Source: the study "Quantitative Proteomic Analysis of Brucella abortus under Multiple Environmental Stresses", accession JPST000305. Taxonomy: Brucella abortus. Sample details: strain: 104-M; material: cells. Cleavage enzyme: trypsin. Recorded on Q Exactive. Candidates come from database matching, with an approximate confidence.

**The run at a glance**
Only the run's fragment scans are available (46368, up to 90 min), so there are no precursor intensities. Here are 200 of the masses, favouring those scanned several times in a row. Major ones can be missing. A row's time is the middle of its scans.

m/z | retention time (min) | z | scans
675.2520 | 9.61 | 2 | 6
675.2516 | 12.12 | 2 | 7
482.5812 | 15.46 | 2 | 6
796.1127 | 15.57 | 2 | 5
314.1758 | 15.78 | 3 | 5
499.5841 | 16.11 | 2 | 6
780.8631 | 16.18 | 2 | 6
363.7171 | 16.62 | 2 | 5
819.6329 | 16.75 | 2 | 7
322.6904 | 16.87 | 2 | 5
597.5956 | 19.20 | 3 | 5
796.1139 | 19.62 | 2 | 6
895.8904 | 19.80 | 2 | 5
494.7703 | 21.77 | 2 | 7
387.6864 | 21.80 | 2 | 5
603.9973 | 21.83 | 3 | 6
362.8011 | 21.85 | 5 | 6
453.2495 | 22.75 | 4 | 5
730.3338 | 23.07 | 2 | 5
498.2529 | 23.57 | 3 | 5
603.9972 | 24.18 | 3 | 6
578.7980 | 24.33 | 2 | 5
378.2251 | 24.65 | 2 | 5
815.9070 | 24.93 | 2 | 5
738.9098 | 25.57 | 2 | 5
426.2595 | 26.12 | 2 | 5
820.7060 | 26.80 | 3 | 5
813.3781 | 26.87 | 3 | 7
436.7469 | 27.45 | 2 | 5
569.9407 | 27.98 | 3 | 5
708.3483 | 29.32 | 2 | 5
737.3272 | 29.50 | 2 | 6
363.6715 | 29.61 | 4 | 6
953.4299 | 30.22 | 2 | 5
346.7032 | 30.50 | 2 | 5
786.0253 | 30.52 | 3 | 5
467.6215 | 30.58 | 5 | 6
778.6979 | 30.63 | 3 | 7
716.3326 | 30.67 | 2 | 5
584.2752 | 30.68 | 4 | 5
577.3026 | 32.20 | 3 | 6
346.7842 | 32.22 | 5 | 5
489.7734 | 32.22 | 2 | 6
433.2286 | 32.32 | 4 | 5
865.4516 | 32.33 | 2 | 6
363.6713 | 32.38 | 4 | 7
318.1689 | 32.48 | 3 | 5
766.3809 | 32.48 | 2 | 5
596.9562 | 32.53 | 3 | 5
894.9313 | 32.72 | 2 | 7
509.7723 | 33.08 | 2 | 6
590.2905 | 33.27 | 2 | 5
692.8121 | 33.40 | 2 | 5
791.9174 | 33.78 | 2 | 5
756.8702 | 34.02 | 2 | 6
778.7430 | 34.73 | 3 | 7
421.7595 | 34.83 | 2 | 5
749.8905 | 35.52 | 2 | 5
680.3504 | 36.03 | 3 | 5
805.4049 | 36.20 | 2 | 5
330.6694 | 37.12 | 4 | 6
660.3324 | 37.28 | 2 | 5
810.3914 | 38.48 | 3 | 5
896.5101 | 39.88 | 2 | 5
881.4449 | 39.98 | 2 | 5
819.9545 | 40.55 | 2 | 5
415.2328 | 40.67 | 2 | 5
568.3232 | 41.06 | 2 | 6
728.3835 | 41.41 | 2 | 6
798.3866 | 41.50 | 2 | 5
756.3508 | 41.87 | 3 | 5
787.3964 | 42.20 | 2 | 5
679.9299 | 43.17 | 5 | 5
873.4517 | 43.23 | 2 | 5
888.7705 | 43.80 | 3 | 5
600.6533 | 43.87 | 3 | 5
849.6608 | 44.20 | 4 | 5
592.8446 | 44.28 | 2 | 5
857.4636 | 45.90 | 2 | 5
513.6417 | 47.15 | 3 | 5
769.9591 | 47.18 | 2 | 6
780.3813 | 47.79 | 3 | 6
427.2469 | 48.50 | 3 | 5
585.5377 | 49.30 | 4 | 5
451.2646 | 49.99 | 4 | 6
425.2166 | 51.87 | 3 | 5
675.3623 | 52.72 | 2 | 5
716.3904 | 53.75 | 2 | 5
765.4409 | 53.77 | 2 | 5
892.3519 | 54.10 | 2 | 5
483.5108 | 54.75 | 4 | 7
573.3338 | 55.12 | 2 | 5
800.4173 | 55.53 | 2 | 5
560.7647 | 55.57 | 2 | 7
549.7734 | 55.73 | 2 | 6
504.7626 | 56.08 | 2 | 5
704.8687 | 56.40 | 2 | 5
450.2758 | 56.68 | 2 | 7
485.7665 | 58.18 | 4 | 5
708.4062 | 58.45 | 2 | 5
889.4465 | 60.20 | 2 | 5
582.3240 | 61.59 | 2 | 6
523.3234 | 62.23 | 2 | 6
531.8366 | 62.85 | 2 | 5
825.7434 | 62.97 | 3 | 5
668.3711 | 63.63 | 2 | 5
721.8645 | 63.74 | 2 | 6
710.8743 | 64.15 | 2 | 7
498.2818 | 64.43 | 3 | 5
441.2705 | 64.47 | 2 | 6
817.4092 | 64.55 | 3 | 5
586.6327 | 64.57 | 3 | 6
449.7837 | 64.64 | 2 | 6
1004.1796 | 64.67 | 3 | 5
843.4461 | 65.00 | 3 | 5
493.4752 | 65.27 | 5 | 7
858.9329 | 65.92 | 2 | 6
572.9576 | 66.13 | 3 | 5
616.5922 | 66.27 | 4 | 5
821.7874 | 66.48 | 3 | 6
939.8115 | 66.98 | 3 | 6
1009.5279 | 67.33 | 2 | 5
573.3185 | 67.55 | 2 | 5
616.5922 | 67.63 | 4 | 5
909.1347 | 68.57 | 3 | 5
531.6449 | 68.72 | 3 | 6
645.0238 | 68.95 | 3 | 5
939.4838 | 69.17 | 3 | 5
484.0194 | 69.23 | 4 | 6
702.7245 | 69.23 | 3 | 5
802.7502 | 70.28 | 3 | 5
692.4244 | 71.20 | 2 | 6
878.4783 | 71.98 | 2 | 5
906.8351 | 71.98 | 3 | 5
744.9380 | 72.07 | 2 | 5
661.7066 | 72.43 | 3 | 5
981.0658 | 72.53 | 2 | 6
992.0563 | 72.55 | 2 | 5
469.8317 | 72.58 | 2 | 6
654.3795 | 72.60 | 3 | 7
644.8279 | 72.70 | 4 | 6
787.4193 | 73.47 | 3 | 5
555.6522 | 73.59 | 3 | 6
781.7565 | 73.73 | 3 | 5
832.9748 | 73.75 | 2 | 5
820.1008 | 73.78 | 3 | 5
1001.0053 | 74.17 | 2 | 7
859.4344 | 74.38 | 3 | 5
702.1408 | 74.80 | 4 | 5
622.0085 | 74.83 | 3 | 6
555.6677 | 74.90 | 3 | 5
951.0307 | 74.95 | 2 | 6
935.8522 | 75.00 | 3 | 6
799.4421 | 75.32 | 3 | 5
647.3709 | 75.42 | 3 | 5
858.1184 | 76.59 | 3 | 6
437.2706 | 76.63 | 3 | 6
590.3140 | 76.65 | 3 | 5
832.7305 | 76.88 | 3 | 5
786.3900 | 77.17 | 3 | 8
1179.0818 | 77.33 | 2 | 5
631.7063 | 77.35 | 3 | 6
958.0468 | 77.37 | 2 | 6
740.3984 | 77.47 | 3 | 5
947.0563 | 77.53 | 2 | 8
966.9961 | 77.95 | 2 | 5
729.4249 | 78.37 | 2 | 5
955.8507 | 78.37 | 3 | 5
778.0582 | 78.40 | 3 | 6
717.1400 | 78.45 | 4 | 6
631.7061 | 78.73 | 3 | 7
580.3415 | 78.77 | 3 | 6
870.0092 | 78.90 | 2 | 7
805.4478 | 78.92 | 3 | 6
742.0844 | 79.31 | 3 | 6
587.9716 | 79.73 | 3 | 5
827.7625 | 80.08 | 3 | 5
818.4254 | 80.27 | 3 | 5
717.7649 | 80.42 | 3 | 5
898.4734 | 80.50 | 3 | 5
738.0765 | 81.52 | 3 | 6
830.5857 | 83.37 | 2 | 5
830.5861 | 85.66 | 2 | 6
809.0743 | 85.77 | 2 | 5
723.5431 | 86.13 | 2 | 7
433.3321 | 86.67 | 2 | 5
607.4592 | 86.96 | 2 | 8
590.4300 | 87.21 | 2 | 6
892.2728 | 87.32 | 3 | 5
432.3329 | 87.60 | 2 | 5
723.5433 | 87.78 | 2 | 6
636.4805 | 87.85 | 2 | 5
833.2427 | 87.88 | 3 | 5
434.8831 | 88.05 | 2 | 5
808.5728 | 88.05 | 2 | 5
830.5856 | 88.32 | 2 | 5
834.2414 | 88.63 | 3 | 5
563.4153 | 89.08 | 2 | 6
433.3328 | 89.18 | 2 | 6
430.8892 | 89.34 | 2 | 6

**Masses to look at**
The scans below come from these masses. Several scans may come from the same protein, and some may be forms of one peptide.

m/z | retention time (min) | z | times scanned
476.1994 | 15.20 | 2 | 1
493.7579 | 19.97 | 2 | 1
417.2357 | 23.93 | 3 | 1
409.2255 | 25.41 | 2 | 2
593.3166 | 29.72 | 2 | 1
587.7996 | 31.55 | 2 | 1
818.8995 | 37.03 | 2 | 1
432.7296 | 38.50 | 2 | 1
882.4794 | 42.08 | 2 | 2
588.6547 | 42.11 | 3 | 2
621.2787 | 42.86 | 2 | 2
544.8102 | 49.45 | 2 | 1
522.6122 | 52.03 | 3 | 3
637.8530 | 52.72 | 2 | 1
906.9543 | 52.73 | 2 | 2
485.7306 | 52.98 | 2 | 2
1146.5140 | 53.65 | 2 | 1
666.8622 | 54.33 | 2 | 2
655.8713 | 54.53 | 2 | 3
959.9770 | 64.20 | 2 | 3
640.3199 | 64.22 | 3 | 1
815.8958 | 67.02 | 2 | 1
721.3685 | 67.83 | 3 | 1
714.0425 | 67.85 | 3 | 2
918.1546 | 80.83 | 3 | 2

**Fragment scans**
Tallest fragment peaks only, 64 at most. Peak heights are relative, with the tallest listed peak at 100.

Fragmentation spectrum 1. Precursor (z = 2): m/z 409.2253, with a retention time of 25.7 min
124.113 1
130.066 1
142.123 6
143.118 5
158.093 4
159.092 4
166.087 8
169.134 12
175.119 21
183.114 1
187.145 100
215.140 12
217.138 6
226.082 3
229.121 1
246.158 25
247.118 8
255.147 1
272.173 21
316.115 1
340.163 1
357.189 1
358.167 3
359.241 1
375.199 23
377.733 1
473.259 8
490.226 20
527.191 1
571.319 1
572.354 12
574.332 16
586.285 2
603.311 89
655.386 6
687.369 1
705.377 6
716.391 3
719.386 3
What each peak is: [(158.093, "y1-NH3"), (175.119, "y1"), (187.145, "a2"), (215.140, "b2"), (246.158, "y2"), (316.115, "internal DEA"), (357.189, "y3-H2O"), (375.199, "y3"), (490.226, "y4"), (586.285, "y5-NH3"), (603.311, "y5"), (716.391, "y6")]
Sequences that fit:
  TIIDEAR, probability 99%
Source protein: Sec-independent protein translocase protein TatB (tatB, Q57DM4)

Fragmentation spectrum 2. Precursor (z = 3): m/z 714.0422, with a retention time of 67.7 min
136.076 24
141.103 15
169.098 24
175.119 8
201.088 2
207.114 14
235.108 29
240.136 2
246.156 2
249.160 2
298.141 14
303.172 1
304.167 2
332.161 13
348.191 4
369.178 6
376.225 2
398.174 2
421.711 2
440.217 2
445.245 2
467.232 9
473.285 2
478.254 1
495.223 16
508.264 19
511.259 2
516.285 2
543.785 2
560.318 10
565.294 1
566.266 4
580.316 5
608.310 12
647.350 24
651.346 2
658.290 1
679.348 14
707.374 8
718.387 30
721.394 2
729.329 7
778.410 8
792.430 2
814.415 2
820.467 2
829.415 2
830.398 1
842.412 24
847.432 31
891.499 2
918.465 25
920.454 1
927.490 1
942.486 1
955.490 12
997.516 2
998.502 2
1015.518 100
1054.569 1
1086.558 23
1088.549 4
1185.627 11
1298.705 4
What each peak is: [(136.076, "immonium Y"), (141.103, "internal PA-CO"), (169.098, "internal PA"), (175.119, "y1"), (201.088, "internal AE"), (207.114, "a2"), (235.108, "b2"), (240.136, "internal APA"), (246.156, "y2"), (298.141, "internal PAE"), (332.161, "internal PAY"), (348.191, "b3"), (369.178, "internal APAE"), (376.225, "internal YIV"), (398.174, "internal AYY"), (440.217, "internal YYI"), (445.245, "b4"), (473.285, "y4"), (495.223, "internal PAYY"), (508.264, "y10^2"), (511.259, "internal AYYI"), (516.285, "b5"), (543.785, "y11^2"), (560.318, "y5"), (608.310, "internal PAYYI"), (647.350, "y6"), (679.348, "b6"), (707.374, "internal PAYYIV"), (718.387, "y7"), (814.415, "a7"), (829.415, "y8-H2O"), (830.398, "y8-NH3"), (842.412, "b7"), (847.432, "y8"), (918.465, "y9"), (955.490, "b8"), (997.516, "y10-H2O"), (998.502, "y10-NH3"), (1015.518, "y10"), (1054.569, "b9"), (1086.558, "y11"), (1185.627, "y12"), (1298.705, "y13")]
Sequences that fit:
  YALPAYYIVAPAEASSNLAR, probability 99%
Source protein: Glutamyl-tRNA(Gln) amidotransferase subunit A (gatA, Q577Z3)

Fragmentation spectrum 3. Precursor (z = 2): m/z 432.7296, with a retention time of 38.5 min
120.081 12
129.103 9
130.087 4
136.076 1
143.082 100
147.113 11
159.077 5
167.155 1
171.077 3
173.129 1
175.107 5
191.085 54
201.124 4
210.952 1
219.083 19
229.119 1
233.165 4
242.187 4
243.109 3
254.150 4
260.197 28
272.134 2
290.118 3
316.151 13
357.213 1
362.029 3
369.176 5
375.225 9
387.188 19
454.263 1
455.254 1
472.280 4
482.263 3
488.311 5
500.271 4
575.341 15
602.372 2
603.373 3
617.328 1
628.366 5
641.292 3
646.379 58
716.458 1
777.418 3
What each peak is: [(129.103, "y1-H2O"), (130.087, "y1-NH3"), (147.113, "y1"), (159.077, "internal AS"), (173.129, "internal SL-CO"), (191.085, "a2"), (201.124, "internal SL"), (219.083, "b2"), (229.119, "internal LD"), (242.187, "y2-H2O"), (260.197, "y2"), (290.118, "b3"), (316.151, "internal SLD"), (357.213, "y3-H2O"), (375.225, "y3"), (387.188, "internal ASLD"), (488.311, "y4"), (575.341, "y5"), (628.366, "y6-H2O"), (646.379, "y6"), (777.418, "y7")]
Sequences that fit:
  SMASLDLK, probability 99%
Source protein: Glutamyl-tRNA(Gln) amidotransferase subunit A (gatA, Q577Z3)

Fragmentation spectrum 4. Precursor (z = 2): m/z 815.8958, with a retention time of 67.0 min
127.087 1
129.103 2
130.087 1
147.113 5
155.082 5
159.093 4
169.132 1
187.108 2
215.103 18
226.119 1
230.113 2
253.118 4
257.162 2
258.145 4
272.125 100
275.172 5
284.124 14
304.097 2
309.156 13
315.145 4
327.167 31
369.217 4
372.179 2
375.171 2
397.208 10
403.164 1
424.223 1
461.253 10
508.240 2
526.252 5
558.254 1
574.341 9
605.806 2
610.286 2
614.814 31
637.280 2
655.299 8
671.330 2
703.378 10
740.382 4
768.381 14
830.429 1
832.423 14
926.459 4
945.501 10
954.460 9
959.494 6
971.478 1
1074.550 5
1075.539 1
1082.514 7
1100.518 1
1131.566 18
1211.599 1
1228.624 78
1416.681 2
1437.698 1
What each peak is: [(127.087, "internal PG-CO"), (129.103, "y1-H2O"), (130.087, "y1-NH3"), (147.113, "y1"), (155.082, "internal PG"), (159.093, "immonium W"), (187.108, "a2"), (215.103, "b2"), (257.162, "y2-H2O"), (258.145, "y2-NH3"), (272.125, "b3"), (275.172, "y2"), (284.124, "internal PGE"), (304.097, "internal DGM"), (315.145, "internal WQ"), (372.179, "internal EIE"), (375.171, "a4"), (397.208, "internal PGEI"), (403.164, "b4"), (461.253, "y3"), (526.252, "internal PGEIE"), (558.254, "internal EELW"), (574.341, "y4"), (605.806, "y10-H2O^2"), (614.814, "y10^2"), (655.299, "internal PGEIEE"), (671.330, "y11-H2O^2"), (703.378, "y5"), (832.423, "y6"), (945.501, "y7"), (1074.550, "y8"), (1131.566, "y9"), (1211.599, "y10-NH3"), (1228.624, "y10"), (1416.681, "y12")]
Sequences that fit:
  VDGMPGEIEELWQK, probability 99%
Source protein: Glutamyl-tRNA(Gln) amidotransferase subunit A (gatA, Q577Z3)

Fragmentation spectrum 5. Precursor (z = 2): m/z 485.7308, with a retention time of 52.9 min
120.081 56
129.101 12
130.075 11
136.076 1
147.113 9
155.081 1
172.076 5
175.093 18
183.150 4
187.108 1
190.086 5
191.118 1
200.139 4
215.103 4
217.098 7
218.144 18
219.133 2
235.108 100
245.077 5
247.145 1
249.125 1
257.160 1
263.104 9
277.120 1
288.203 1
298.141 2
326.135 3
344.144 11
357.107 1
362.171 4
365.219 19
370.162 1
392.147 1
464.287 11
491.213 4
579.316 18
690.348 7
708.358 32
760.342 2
What each peak is: [(120.081, "immonium F"), (129.101, "y1-H2O"), (147.113, "y1"), (187.108, "internal DV-CO"), (200.139, "y2-H2O"), (215.103, "internal DV"), (235.108, "a2"), (245.077, "internal ED"), (247.145, "internal VF"), (249.125, "internal FE-CO"), (263.104, "b2"), (277.120, "internal FE"), (326.135, "internal EDV-H2O"), (344.144, "internal EDV"), (362.171, "internal DVF"), (365.219, "y3"), (392.147, "b3"), (464.287, "y4"), (491.213, "internal FEDV"), (579.316, "y5"), (690.348, "y6-H2O"), (708.358, "y6")]
Sequences that fit:
  DFEDVFAK, probability 99%
Source protein: Glutamyl-tRNA(Gln) amidotransferase subunit A (gatA, Q577Z3)

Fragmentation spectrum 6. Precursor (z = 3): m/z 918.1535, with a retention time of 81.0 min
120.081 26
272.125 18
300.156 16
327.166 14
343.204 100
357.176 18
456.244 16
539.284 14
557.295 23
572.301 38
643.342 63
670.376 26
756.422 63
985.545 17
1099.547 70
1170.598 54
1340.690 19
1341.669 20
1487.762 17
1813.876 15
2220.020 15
What each peak is: [(120.081, "immonium F"), (272.125, "b3"), (300.156, "internal DAI"), (327.166, "internal PSAA"), (357.176, "internal ATPS"), (456.244, "b5"), (572.301, "y5"), (643.342, "y6"), (670.376, "b7"), (756.422, "y7"), (1099.547, "y10"), (1170.598, "y11"), (1340.690, "y13"), (1487.762, "y14")]
Sequences that fit:
  GVDAILTPATPSAAFGLADEVLANDPVK, probability 90%
Source protein: Glutamyl-tRNA(Gln) amidotransferase subunit A (gatA, Q577Z3)

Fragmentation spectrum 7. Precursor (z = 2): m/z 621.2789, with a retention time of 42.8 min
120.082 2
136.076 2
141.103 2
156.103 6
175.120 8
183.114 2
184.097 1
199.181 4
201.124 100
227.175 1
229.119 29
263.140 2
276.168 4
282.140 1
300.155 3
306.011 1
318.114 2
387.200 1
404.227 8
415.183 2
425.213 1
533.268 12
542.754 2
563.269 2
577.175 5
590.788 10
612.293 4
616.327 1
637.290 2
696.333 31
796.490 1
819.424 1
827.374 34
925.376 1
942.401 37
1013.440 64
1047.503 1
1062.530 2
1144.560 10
What each peak is: [(136.076, "immonium Y"), (175.120, "y1"), (201.124, "a2"), (229.119, "b2"), (276.168, "y2"), (300.155, "b3"), (318.114, "internal ADM"), (387.200, "y3-NH3"), (404.227, "y3"), (415.183, "b4"), (533.268, "y4"), (696.333, "y5"), (827.374, "y6"), (925.376, "y7-NH3"), (942.401, "y7"), (1013.440, "y8")]
Sequences that fit:
  DIADMYEQTR, probability 99%
Source protein: Glutamyl-tRNA(Gln) amidotransferase subunit A (gatA, Q577Z3)

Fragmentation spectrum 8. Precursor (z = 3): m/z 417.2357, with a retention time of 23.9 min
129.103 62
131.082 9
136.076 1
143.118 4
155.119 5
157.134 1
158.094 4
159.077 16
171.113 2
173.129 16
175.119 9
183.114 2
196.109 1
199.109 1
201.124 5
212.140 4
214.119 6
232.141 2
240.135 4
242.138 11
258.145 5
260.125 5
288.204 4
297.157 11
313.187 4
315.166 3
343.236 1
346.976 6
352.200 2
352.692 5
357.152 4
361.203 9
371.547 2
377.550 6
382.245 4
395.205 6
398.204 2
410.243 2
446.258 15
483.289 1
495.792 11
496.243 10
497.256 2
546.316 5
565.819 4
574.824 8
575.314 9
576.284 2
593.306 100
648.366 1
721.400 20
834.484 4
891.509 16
What each peak is: [(131.082, "a2"), (136.076, "immonium Y"), (143.118, "internal GI-CO"), (158.094, "y1-NH3"), (159.077, "b2"), (171.113, "internal GI"), (173.129, "internal TV-CO"), (175.119, "y1"), (183.114, "internal TV-H2O"), (199.109, "internal PT"), (201.124, "internal TV"), (232.141, "y2"), (240.135, "internal GTV-H2O"), (258.145, "internal GTV"), (260.125, "b3"), (297.157, "y5^2"), (315.166, "internal GTVG"), (352.200, "y6-H2O^2"), (352.692, "y6-NH3^2"), (361.203, "y6^2"), (395.205, "y3"), (398.204, "b5-H2O"), (446.258, "y8^2"), (495.792, "y9^2"), (546.316, "y10^2"), (565.819, "y11-H2O^2"), (574.824, "y11^2"), (576.284, "y5-NH3"), (593.306, "y5"), (721.400, "y6"), (834.484, "y7"), (891.509, "y8")]
Sequences that fit:
  TGTVGIKPTYGR, probability 99%
Source protein: Glutamyl-tRNA(Gln) amidotransferase subunit A (gatA, Q577Z3)

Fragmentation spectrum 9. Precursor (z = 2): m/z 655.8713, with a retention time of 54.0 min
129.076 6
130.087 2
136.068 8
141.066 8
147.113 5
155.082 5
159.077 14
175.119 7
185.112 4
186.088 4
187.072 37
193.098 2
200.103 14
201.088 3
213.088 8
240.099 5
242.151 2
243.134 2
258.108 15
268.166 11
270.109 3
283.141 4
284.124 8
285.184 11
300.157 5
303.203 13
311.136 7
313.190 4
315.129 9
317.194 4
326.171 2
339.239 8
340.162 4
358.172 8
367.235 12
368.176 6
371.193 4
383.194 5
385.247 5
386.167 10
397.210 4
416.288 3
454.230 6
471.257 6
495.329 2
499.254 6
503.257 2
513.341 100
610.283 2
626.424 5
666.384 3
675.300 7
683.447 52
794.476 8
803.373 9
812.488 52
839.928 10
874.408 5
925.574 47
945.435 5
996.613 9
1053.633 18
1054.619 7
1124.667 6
What each peak is: [(130.087, "y1-NH3"), (147.113, "y1"), (159.077, "a2"), (187.072, "b2"), (200.103, "internal AGA"), (201.088, "internal EA"), (240.099, "b3-H2O"), (242.151, "internal GAL"), (243.134, "internal LE"), (258.108, "b3"), (268.166, "internal GIP"), (300.157, "internal LEG"), (303.203, "y3"), (313.190, "internal AGAL"), (315.129, "b4"), (358.172, "a5"), (367.235, "internal PLGV"), (371.193, "internal GALE"), (386.167, "b5"), (397.210, "internal EGIP"), (416.288, "y4"), (471.257, "a6"), (499.254, "b6"), (513.341, "y5"), (610.283, "b7-H2O"), (626.424, "y6"), (683.447, "y7"), (794.476, "y8-H2O"), (812.488, "y8"), (925.574, "y9"), (996.613, "y10"), (1053.633, "y11"), (1124.667, "y12")]
Sequences that fit:
  GEAGALEGIPLGVK, probability 99%
Source protein: Glutamyl-tRNA(Gln) amidotransferase subunit A (gatA, Q577Z3)
Probably mixed in: GYQSLSTGLIAAGAGDADAAR, charge 3, m/z 655.66; its peaks: y1 175.119, y3 317.194, y5 503.257, y10 874.408, y11 945.435

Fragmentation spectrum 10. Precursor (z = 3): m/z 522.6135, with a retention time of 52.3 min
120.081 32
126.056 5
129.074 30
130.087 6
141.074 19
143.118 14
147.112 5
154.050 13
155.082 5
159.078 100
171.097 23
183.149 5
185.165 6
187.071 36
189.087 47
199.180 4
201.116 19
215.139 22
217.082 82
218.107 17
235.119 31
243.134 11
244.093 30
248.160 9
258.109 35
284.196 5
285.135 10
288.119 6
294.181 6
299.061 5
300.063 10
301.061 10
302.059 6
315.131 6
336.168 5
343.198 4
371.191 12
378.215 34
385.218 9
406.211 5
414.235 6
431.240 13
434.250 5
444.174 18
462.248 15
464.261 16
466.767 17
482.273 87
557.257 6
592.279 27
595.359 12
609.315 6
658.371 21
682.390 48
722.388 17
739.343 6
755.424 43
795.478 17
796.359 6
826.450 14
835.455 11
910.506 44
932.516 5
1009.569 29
What each peak is: [(130.087, "y1-NH3"), (147.112, "y1"), (159.078, "a2"), (187.071, "b2"), (244.093, "b3"), (248.160, "y2"), (258.109, "internal GAE"), (315.131, "b4"), (336.168, "internal PHT"), (371.191, "internal GAEI"), (385.218, "y3"), (444.174, "b5"), (464.261, "y4-H2O"), (482.273, "y4"), (557.257, "b6"), (595.359, "y5"), (682.390, "y6"), (795.478, "y7"), (910.506, "y8"), (1009.569, "y9")]
Sequences that fit:
  DAGAEIVDISLPHTK, probability 99%
Source protein: Glutamyl-tRNA(Gln) amidotransferase subunit A (gatA, Q577Z3)

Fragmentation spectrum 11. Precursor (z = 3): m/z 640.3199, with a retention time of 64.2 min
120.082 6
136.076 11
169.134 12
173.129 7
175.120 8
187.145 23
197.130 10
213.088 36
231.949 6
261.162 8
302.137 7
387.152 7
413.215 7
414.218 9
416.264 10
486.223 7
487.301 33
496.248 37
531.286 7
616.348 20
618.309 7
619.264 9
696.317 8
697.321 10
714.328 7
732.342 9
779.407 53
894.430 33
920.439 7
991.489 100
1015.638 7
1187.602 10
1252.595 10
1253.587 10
What each peak is: [(136.076, "immonium Y"), (169.134, "internal PV-CO"), (175.120, "y1"), (197.130, "internal PV"), (213.088, "internal PD"), (302.137, "internal SVD"), (387.152, "b4-H2O"), (416.264, "y4"), (486.223, "b5-H2O"), (487.301, "y5"), (496.248, "y9^2"), (616.348, "y6"), (619.264, "b6"), (714.328, "b7-H2O"), (732.342, "b7"), (779.407, "y7"), (894.430, "y8"), (991.489, "y9"), (1187.602, "y11")]
Sequences that fit:
  DTTSVDLPVPDYEAALGR, probability 99%
Source protein: Glutamyl-tRNA(Gln) amidotransferase subunit A (gatA, Q577Z3)

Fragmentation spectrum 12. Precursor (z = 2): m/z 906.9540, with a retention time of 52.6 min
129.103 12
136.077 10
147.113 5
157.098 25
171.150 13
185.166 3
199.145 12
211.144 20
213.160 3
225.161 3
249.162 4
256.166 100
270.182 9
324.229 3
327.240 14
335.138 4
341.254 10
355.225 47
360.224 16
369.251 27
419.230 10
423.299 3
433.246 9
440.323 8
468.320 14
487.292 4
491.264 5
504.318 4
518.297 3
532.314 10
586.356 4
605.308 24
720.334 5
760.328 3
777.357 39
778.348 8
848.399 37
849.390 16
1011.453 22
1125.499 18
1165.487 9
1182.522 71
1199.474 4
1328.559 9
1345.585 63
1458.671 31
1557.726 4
What each peak is: none
Sequences that fit: no reliable match

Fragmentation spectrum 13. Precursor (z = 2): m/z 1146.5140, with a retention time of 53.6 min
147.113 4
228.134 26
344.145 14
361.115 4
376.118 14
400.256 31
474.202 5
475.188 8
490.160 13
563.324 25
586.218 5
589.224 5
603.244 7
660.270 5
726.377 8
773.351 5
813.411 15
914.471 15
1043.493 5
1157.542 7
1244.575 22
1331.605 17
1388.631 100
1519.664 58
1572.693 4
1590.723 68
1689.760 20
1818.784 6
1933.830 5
What each peak is: [(147.113, "y1"), (228.134, "b2"), (344.145, "internal DEV"), (361.115, "internal NMD"), (376.118, "internal MDE"), (400.256, "y4"), (474.202, "b4"), (475.188, "internal MDEV"), (490.160, "internal NMDE"), (563.324, "y5"), (586.218, "b5-NH3"), (603.244, "b5"), (726.377, "y6"), (773.351, "b7"), (813.411, "y7"), (914.471, "y8"), (1043.493, "y9"), (1157.542, "y10"), (1244.575, "y11"), (1331.605, "y12"), (1388.631, "y13"), (1519.664, "y14"), (1572.693, "y15-H2O"), (1590.723, "y15"), (1689.760, "y16"), (1933.830, "y18")]
Sequences that fit:
  LNMDEVAMGSSNETSYYGPVK, probability 99%
Source protein: Glutamyl-tRNA(Gln) amidotransferase subunit A (gatA, Q577Z3)

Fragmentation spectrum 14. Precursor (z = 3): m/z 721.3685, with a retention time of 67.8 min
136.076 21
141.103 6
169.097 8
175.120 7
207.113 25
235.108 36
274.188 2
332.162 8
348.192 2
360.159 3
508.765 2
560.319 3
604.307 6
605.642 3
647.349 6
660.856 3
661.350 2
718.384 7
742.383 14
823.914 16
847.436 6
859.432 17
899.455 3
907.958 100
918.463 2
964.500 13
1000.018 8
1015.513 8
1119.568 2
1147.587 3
What each peak is: none
Sequences that fit: unassigned

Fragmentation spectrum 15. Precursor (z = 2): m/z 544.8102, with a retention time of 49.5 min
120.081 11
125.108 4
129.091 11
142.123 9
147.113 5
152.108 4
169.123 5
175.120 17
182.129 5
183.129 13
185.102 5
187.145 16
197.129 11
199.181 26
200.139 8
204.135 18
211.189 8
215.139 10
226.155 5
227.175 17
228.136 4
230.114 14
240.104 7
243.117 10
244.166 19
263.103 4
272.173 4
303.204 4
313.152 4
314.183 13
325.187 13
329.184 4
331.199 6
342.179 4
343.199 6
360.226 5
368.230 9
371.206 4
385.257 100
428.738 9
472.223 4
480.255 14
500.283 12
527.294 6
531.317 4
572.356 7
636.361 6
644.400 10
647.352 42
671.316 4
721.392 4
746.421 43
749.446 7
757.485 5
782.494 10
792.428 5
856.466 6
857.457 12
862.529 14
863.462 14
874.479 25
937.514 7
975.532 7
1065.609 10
What each peak is: [(120.081, "immonium F"), (175.120, "y1"), (187.145, "a2"), (197.129, "b2-H2O"), (200.139, "internal QV-CO"), (215.139, "b2"), (228.136, "internal QV"), (230.114, "internal TQ"), (263.103, "internal FD"), (325.187, "b3-H2O"), (329.184, "internal TQV"), (343.199, "b3"), (368.230, "y3-NH3"), (385.257, "y3"), (428.738, "y7-H2O^2"), (500.283, "y4"), (647.352, "y5"), (746.421, "y6"), (856.466, "y7-H2O"), (857.457, "y7-NH3"), (874.479, "y7"), (975.532, "y8")]
Sequences that fit:
  LTQVFDPIR, probability 99%
Source protein: Sec-independent protein translocase protein TatB (tatB, Q57DM4)

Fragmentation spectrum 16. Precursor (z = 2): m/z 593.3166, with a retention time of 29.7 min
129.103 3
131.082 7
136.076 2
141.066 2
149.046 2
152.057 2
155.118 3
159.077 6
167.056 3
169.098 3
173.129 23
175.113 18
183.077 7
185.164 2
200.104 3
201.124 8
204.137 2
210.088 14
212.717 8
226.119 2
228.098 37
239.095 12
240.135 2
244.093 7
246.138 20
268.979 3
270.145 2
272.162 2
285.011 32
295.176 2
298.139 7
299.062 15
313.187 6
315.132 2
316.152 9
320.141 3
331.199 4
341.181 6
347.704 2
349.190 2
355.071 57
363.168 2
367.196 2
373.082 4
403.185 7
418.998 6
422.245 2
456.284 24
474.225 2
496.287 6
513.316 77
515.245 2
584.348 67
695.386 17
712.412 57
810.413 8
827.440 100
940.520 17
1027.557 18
What each peak is: [(131.082, "a2"), (141.066, "b2-H2O"), (159.077, "b2"), (173.129, "internal SL-CO"), (200.104, "internal QA"), (201.124, "internal SL"), (226.119, "internal AGP"), (228.098, "b3-H2O"), (244.093, "internal DQ"), (298.139, "internal SLD-H2O"), (315.132, "internal DQA"), (316.152, "internal SLD"), (341.181, "b4-H2O"), (403.185, "internal SSLD"), (474.225, "b5"), (496.287, "y5-NH3"), (513.316, "y5"), (584.348, "y6"), (695.386, "y7-NH3"), (712.412, "y7"), (810.413, "y8-NH3"), (827.440, "y8"), (940.520, "y9"), (1027.557, "y10")]
Sequences that fit:
  ASSLDQAGPIAR, probability 99%
Source protein: Glutamyl-tRNA(Gln) amidotransferase subunit A (gatA, Q577Z3)

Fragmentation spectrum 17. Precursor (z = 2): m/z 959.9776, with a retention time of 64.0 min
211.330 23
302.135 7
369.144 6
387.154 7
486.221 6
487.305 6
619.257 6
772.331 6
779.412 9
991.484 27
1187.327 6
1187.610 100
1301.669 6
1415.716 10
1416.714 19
Same neutral mass as scan 11, in a different charge state and at about the same time. Recurring here: that scan's b6, y5, y7, y9 and y11.
What each peak is: [(302.135, "internal SVD"), (387.154, "b4-H2O"), (486.221, "b5-H2O"), (487.305, "y5"), (619.257, "b6"), (779.412, "y7"), (991.484, "y9"), (1187.610, "y11"), (1415.716, "y13")]
Sequences that fit:
  DTTSVDLPVPDYEAALGR, probability 90%
Source protein: Glutamyl-tRNA(Gln) amidotransferase subunit A (gatA, Q577Z3)

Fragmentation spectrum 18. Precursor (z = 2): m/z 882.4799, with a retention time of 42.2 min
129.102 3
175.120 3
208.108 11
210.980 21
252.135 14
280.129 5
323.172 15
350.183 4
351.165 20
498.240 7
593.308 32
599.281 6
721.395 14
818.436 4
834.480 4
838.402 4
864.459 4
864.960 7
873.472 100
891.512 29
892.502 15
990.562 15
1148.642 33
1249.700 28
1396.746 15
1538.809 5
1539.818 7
Compared with scan 8, the neutral mass is about 514.26 Da heavier. Shared peaks include that scan's y1, y5, y6, y7 and y8.
What each peak is: [(175.120, "y1"), (208.108, "b2-H2O"), (280.129, "b3-NH3"), (350.183, "b4-H2O"), (351.165, "b4-NH3"), (498.240, "b5-NH3"), (593.308, "y5"), (599.281, "b6-NH3"), (721.395, "y6"), (818.436, "y16^2"), (834.480, "y7"), (873.472, "precursor-H2O^2"), (891.512, "y8"), (990.562, "y9"), (1148.642, "y11"), (1249.700, "y12"), (1396.746, "y13"), (1538.809, "y15"), (1539.818, "y15+i")]
Sequences that fit:
  QPAAFTGTVGIKPTYGR, probability 99%
Source protein: Glutamyl-tRNA(Gln) amidotransferase subunit A (gatA, Q577Z3)

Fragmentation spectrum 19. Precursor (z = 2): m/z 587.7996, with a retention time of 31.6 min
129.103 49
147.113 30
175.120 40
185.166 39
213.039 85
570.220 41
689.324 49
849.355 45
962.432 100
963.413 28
What each peak is: [(175.120, "y1"), (185.166, "a2"), (689.324, "y7"), (849.355, "y8"), (962.432, "y9")]
Sequences that fit:
  VLLC[Carbamidomethyl]EAGGEAR, probability 90%
Source protein: Oxidoreductase, GMC family (BruAb2_0803, Q577I8)

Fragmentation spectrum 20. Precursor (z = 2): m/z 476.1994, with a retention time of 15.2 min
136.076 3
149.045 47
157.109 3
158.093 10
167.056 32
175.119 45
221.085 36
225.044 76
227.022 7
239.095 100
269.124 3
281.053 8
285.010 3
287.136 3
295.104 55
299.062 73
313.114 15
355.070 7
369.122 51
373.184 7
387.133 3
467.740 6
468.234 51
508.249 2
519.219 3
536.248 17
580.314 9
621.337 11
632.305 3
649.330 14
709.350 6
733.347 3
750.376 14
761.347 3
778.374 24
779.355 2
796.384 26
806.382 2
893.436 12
What each peak is: none
Sequences that fit: no confident match

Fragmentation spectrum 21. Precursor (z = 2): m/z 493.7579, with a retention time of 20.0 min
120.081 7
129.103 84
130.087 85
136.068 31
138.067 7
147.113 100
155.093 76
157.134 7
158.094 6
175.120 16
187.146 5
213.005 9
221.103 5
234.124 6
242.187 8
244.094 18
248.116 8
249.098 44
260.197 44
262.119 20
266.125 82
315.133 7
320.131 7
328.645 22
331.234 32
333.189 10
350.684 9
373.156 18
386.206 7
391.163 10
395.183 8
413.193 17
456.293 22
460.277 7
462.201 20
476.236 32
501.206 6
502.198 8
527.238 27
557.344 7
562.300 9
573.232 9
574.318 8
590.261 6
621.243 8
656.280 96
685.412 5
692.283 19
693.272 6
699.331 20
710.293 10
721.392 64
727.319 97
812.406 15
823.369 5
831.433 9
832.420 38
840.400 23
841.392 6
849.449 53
What each peak is: [(120.081, "immonium F"), (129.103, "y1-H2O"), (130.087, "y1-NH3"), (147.113, "y1"), (234.124, "internal FN-CO"), (242.187, "y2-H2O"), (244.094, "internal NE"), (248.116, "b2-H2O"), (249.098, "b2-NH3"), (260.197, "y2"), (262.119, "internal FN"), (266.125, "b2"), (315.133, "internal NEA"), (320.131, "b5-NH3^2"), (328.645, "b5^2"), (331.234, "y3"), (391.163, "internal FNE"), (395.183, "b3-H2O"), (413.193, "b3"), (460.277, "y4"), (462.201, "internal FNEA"), (527.238, "b4"), (574.318, "y5"), (656.280, "b5"), (710.293, "b6-NH3"), (721.392, "y6"), (727.319, "b6"), (812.406, "a7"), (823.369, "b7-NH3"), (831.433, "y7-H2O"), (832.420, "y7-NH3"), (840.400, "b7"), (849.449, "y7")]
Sequences that fit:
  HQFNEALK, probability 99%
Source protein: Sec-independent protein translocase protein TatB (tatB, Q57DM4)

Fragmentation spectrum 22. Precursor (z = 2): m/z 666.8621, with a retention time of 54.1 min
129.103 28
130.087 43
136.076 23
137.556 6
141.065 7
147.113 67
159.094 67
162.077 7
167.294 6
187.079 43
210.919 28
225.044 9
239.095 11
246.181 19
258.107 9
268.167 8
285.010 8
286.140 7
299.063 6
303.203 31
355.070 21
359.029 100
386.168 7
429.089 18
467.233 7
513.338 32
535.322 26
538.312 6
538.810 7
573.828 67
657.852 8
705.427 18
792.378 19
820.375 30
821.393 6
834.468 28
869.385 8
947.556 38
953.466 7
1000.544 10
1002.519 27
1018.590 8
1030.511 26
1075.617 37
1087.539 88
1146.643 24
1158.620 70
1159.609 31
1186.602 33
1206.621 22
Relative to scan 9, the neutral mass is about 21.98 Da heavier. Recurring here: that scan's b3, b5, y1, y3 and y5. Moved by the same mass: scan 9's y8 to 834.468, y9 to 947.556, y10 to 1018.590, y11 to 1075.617, y12 to 1146.643.
What each peak is: [(129.103, "y1-H2O"), (130.087, "y1-NH3"), (147.113, "y1"), (246.181, "y2"), (258.107, "b3"), (268.167, "internal GIP"), (303.203, "y3"), (386.168, "b5"), (513.338, "y5"), (538.312, "y11^2"), (538.810, "y11^2+i"), (573.828, "y12^2"), (657.852, "precursor-H2O^2"), (820.375, "b9"), (834.468, "y8"), (947.556, "y9"), (1002.519, "a11"), (1018.590, "y10"), (1030.511, "b11"), (1075.617, "y11"), (1087.539, "b12"), (1146.643, "y12"), (1158.620, "a13"), (1186.602, "b13")]
Sequences that fit:
  GEAGALEGIPLGVK with a sodium ion in place of a proton (+21.982 Da) (unlocalised), probability 90%
Source protein: Glutamyl-tRNA(Gln) amidotransferase subunit A (gatA, Q577Z3)

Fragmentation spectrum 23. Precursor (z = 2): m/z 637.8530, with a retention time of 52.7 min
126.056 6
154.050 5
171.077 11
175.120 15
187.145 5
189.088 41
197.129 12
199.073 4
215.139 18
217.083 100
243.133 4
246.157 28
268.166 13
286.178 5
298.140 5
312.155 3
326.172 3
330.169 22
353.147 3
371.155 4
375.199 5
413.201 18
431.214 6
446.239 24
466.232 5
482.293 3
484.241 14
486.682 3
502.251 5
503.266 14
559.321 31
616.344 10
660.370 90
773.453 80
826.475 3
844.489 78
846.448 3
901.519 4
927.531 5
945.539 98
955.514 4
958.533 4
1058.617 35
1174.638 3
What each peak is: [(175.120, "y1"), (187.145, "internal LT-CO"), (189.088, "a2"), (197.129, "internal LT-H2O"), (199.073, "b2-H2O"), (215.139, "internal LT"), (217.083, "b2"), (243.133, "internal EL"), (246.157, "y2"), (268.166, "internal LTA-H2O"), (286.178, "internal LTA"), (312.155, "b3-H2O"), (330.169, "b3"), (375.199, "y3"), (413.201, "b4-H2O"), (431.214, "b4"), (446.239, "y4"), (484.241, "b5-H2O"), (502.251, "b5"), (559.321, "y5"), (660.370, "y6"), (773.453, "y7"), (826.475, "y8-H2O"), (844.489, "y8"), (927.531, "y9-H2O"), (945.539, "y9"), (1058.617, "y10")]
Sequences that fit:
  SELTALTIAEAR, probability 99%
Source protein: Glutamyl-tRNA(Gln) amidotransferase subunit A (gatA, Q577Z3)

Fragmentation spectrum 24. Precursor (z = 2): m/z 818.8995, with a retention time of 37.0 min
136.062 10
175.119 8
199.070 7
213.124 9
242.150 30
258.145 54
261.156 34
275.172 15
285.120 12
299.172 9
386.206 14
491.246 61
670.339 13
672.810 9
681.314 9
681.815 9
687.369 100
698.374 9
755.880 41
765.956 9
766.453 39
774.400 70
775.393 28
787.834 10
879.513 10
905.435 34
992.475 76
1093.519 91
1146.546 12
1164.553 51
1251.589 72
What each peak is: [(242.150, "internal LQ"), (258.145, "b3"), (261.156, "y2"), (299.172, "internal GLQ"), (386.206, "b4"), (491.246, "y4"), (670.339, "y6-NH3"), (681.314, "y13-H2O^2"), (681.815, "y13-NH3^2"), (687.369, "y6"), (774.400, "y7"), (905.435, "y8"), (992.475, "y9"), (1093.519, "y10"), (1146.546, "b12"), (1164.553, "y11"), (1251.589, "y12")]
Sequences that fit:
  SGLQSATSMSPVTENK, probability 99%
Source protein: Sec-independent protein translocase protein TatB (tatB, Q57DM4)

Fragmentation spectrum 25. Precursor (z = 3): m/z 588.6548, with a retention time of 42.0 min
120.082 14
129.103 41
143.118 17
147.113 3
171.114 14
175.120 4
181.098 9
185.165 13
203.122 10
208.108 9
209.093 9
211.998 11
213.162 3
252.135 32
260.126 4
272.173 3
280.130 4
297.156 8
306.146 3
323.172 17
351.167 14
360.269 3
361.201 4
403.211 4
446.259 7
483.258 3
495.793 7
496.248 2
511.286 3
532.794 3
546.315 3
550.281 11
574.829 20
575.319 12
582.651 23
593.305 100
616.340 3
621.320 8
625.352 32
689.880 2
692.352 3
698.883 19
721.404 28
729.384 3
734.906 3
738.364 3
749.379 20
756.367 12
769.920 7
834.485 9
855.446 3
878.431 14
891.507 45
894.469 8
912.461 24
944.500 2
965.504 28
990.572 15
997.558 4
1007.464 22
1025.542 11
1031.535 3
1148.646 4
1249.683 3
The same neutral mass as scan 18, at another charge and at about the same time. Recurring here: scan 18's y1, y5, y6, y7, y8, y9, y11 and y12.
What each peak is: [(120.082, "immonium F"), (143.118, "internal GI-CO"), (171.114, "internal GI"), (175.120, "y1"), (208.108, "b2-H2O"), (209.093, "b2-NH3"), (260.126, "internal TGT"), (280.130, "b3-NH3"), (297.156, "b3"), (306.146, "internal FTG"), (351.167, "b4-NH3"), (361.201, "y6^2"), (446.259, "y8^2"), (495.793, "y9^2"), (496.248, "y4"), (546.315, "y10^2"), (574.829, "y11^2"), (582.651, "precursor-H2O^3"), (593.305, "y5"), (616.340, "y12-H2O^2"), (625.352, "y12^2"), (689.880, "y13-H2O^2"), (698.883, "y13^2"), (721.404, "y6"), (756.367, "b8-H2O"), (769.920, "y15^2"), (834.485, "y7"), (855.446, "b9-H2O"), (891.507, "y8"), (912.461, "b10-H2O"), (990.572, "y9"), (1025.542, "b11-H2O"), (1148.646, "y11"), (1249.683, "y12")]
Sequences that fit:
  QPAAFTGTVGIKPTYGR, probability 99%
Source protein: Glutamyl-tRNA(Gln) amidotransferase subunit A (gatA, Q577Z3)

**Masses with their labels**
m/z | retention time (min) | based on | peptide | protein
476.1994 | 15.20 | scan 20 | no label | -
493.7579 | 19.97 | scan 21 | HQFNEALK | tatB
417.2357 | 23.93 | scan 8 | TGTVGIKPTYGR | gatA
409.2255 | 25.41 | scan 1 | TIIDEAR | tatB
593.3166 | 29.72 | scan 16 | ASSLDQAGPIAR | gatA
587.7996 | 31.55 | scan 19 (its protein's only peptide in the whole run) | VLLC[Carbamidomethyl]EAGGEAR | Oxidoreductase, GMC family (Q577I8) (rests on one peptide)
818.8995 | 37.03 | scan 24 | SGLQSATSMSPVTENK | tatB
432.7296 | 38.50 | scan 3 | SMASLDLK | gatA
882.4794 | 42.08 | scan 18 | QPAAFTGTVGIKPTYGR | gatA
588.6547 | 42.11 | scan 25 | QPAAFTGTVGIKPTYGR | gatA
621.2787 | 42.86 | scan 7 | DIADMYEQTR | gatA
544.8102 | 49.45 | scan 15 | LTQVFDPIR | tatB
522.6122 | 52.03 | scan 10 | DAGAEIVDISLPHTK | gatA
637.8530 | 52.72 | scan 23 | SELTALTIAEAR | gatA
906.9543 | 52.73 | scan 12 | no label | -
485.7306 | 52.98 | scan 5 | DFEDVFAK | gatA
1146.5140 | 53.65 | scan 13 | LNMDEVAMGSSNETSYYGPVK | gatA
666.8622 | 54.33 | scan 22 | GEAGALEGIPLGVK + a sodium ion in place of a proton (+21.982 Da) (site open) | gatA
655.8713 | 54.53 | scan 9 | GEAGALEGIPLGVK | gatA
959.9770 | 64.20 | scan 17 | DTTSVDLPVPDYEAALGR | gatA
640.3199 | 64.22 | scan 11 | DTTSVDLPVPDYEAALGR | gatA
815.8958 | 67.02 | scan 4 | VDGMPGEIEELWQK | gatA
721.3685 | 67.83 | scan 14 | no label | -
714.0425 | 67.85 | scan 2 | YALPAYYIVAPAEASSNLAR | gatA
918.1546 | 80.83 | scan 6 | GVDAILTPATPSAAFGLADEVLANDPVK | gatA

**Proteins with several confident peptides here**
- Scans 1, 15, 21 and 24: 4 peptides of Sec-independent protein translocase protein TatB (tatB, Q57DM4). These scans cover residues 58-65, 74-80, 88-96 and 104-119 of its 203 residues.
- Scans 2, 3, 4, 5, 6, 7, 8, 9, 10, 11, 13, 16, 17, 18, 22, 23 and 25: 14 peptides of Glutamyl-tRNA(Gln) amidotransferase subunit A (gatA, Q577Z3). These scans cover residues 2-13, 66-79, 122-142, 186-202, 212-223, 234-259, 274-287, 294-328, 342-351 and 392-427 of its 493 residues.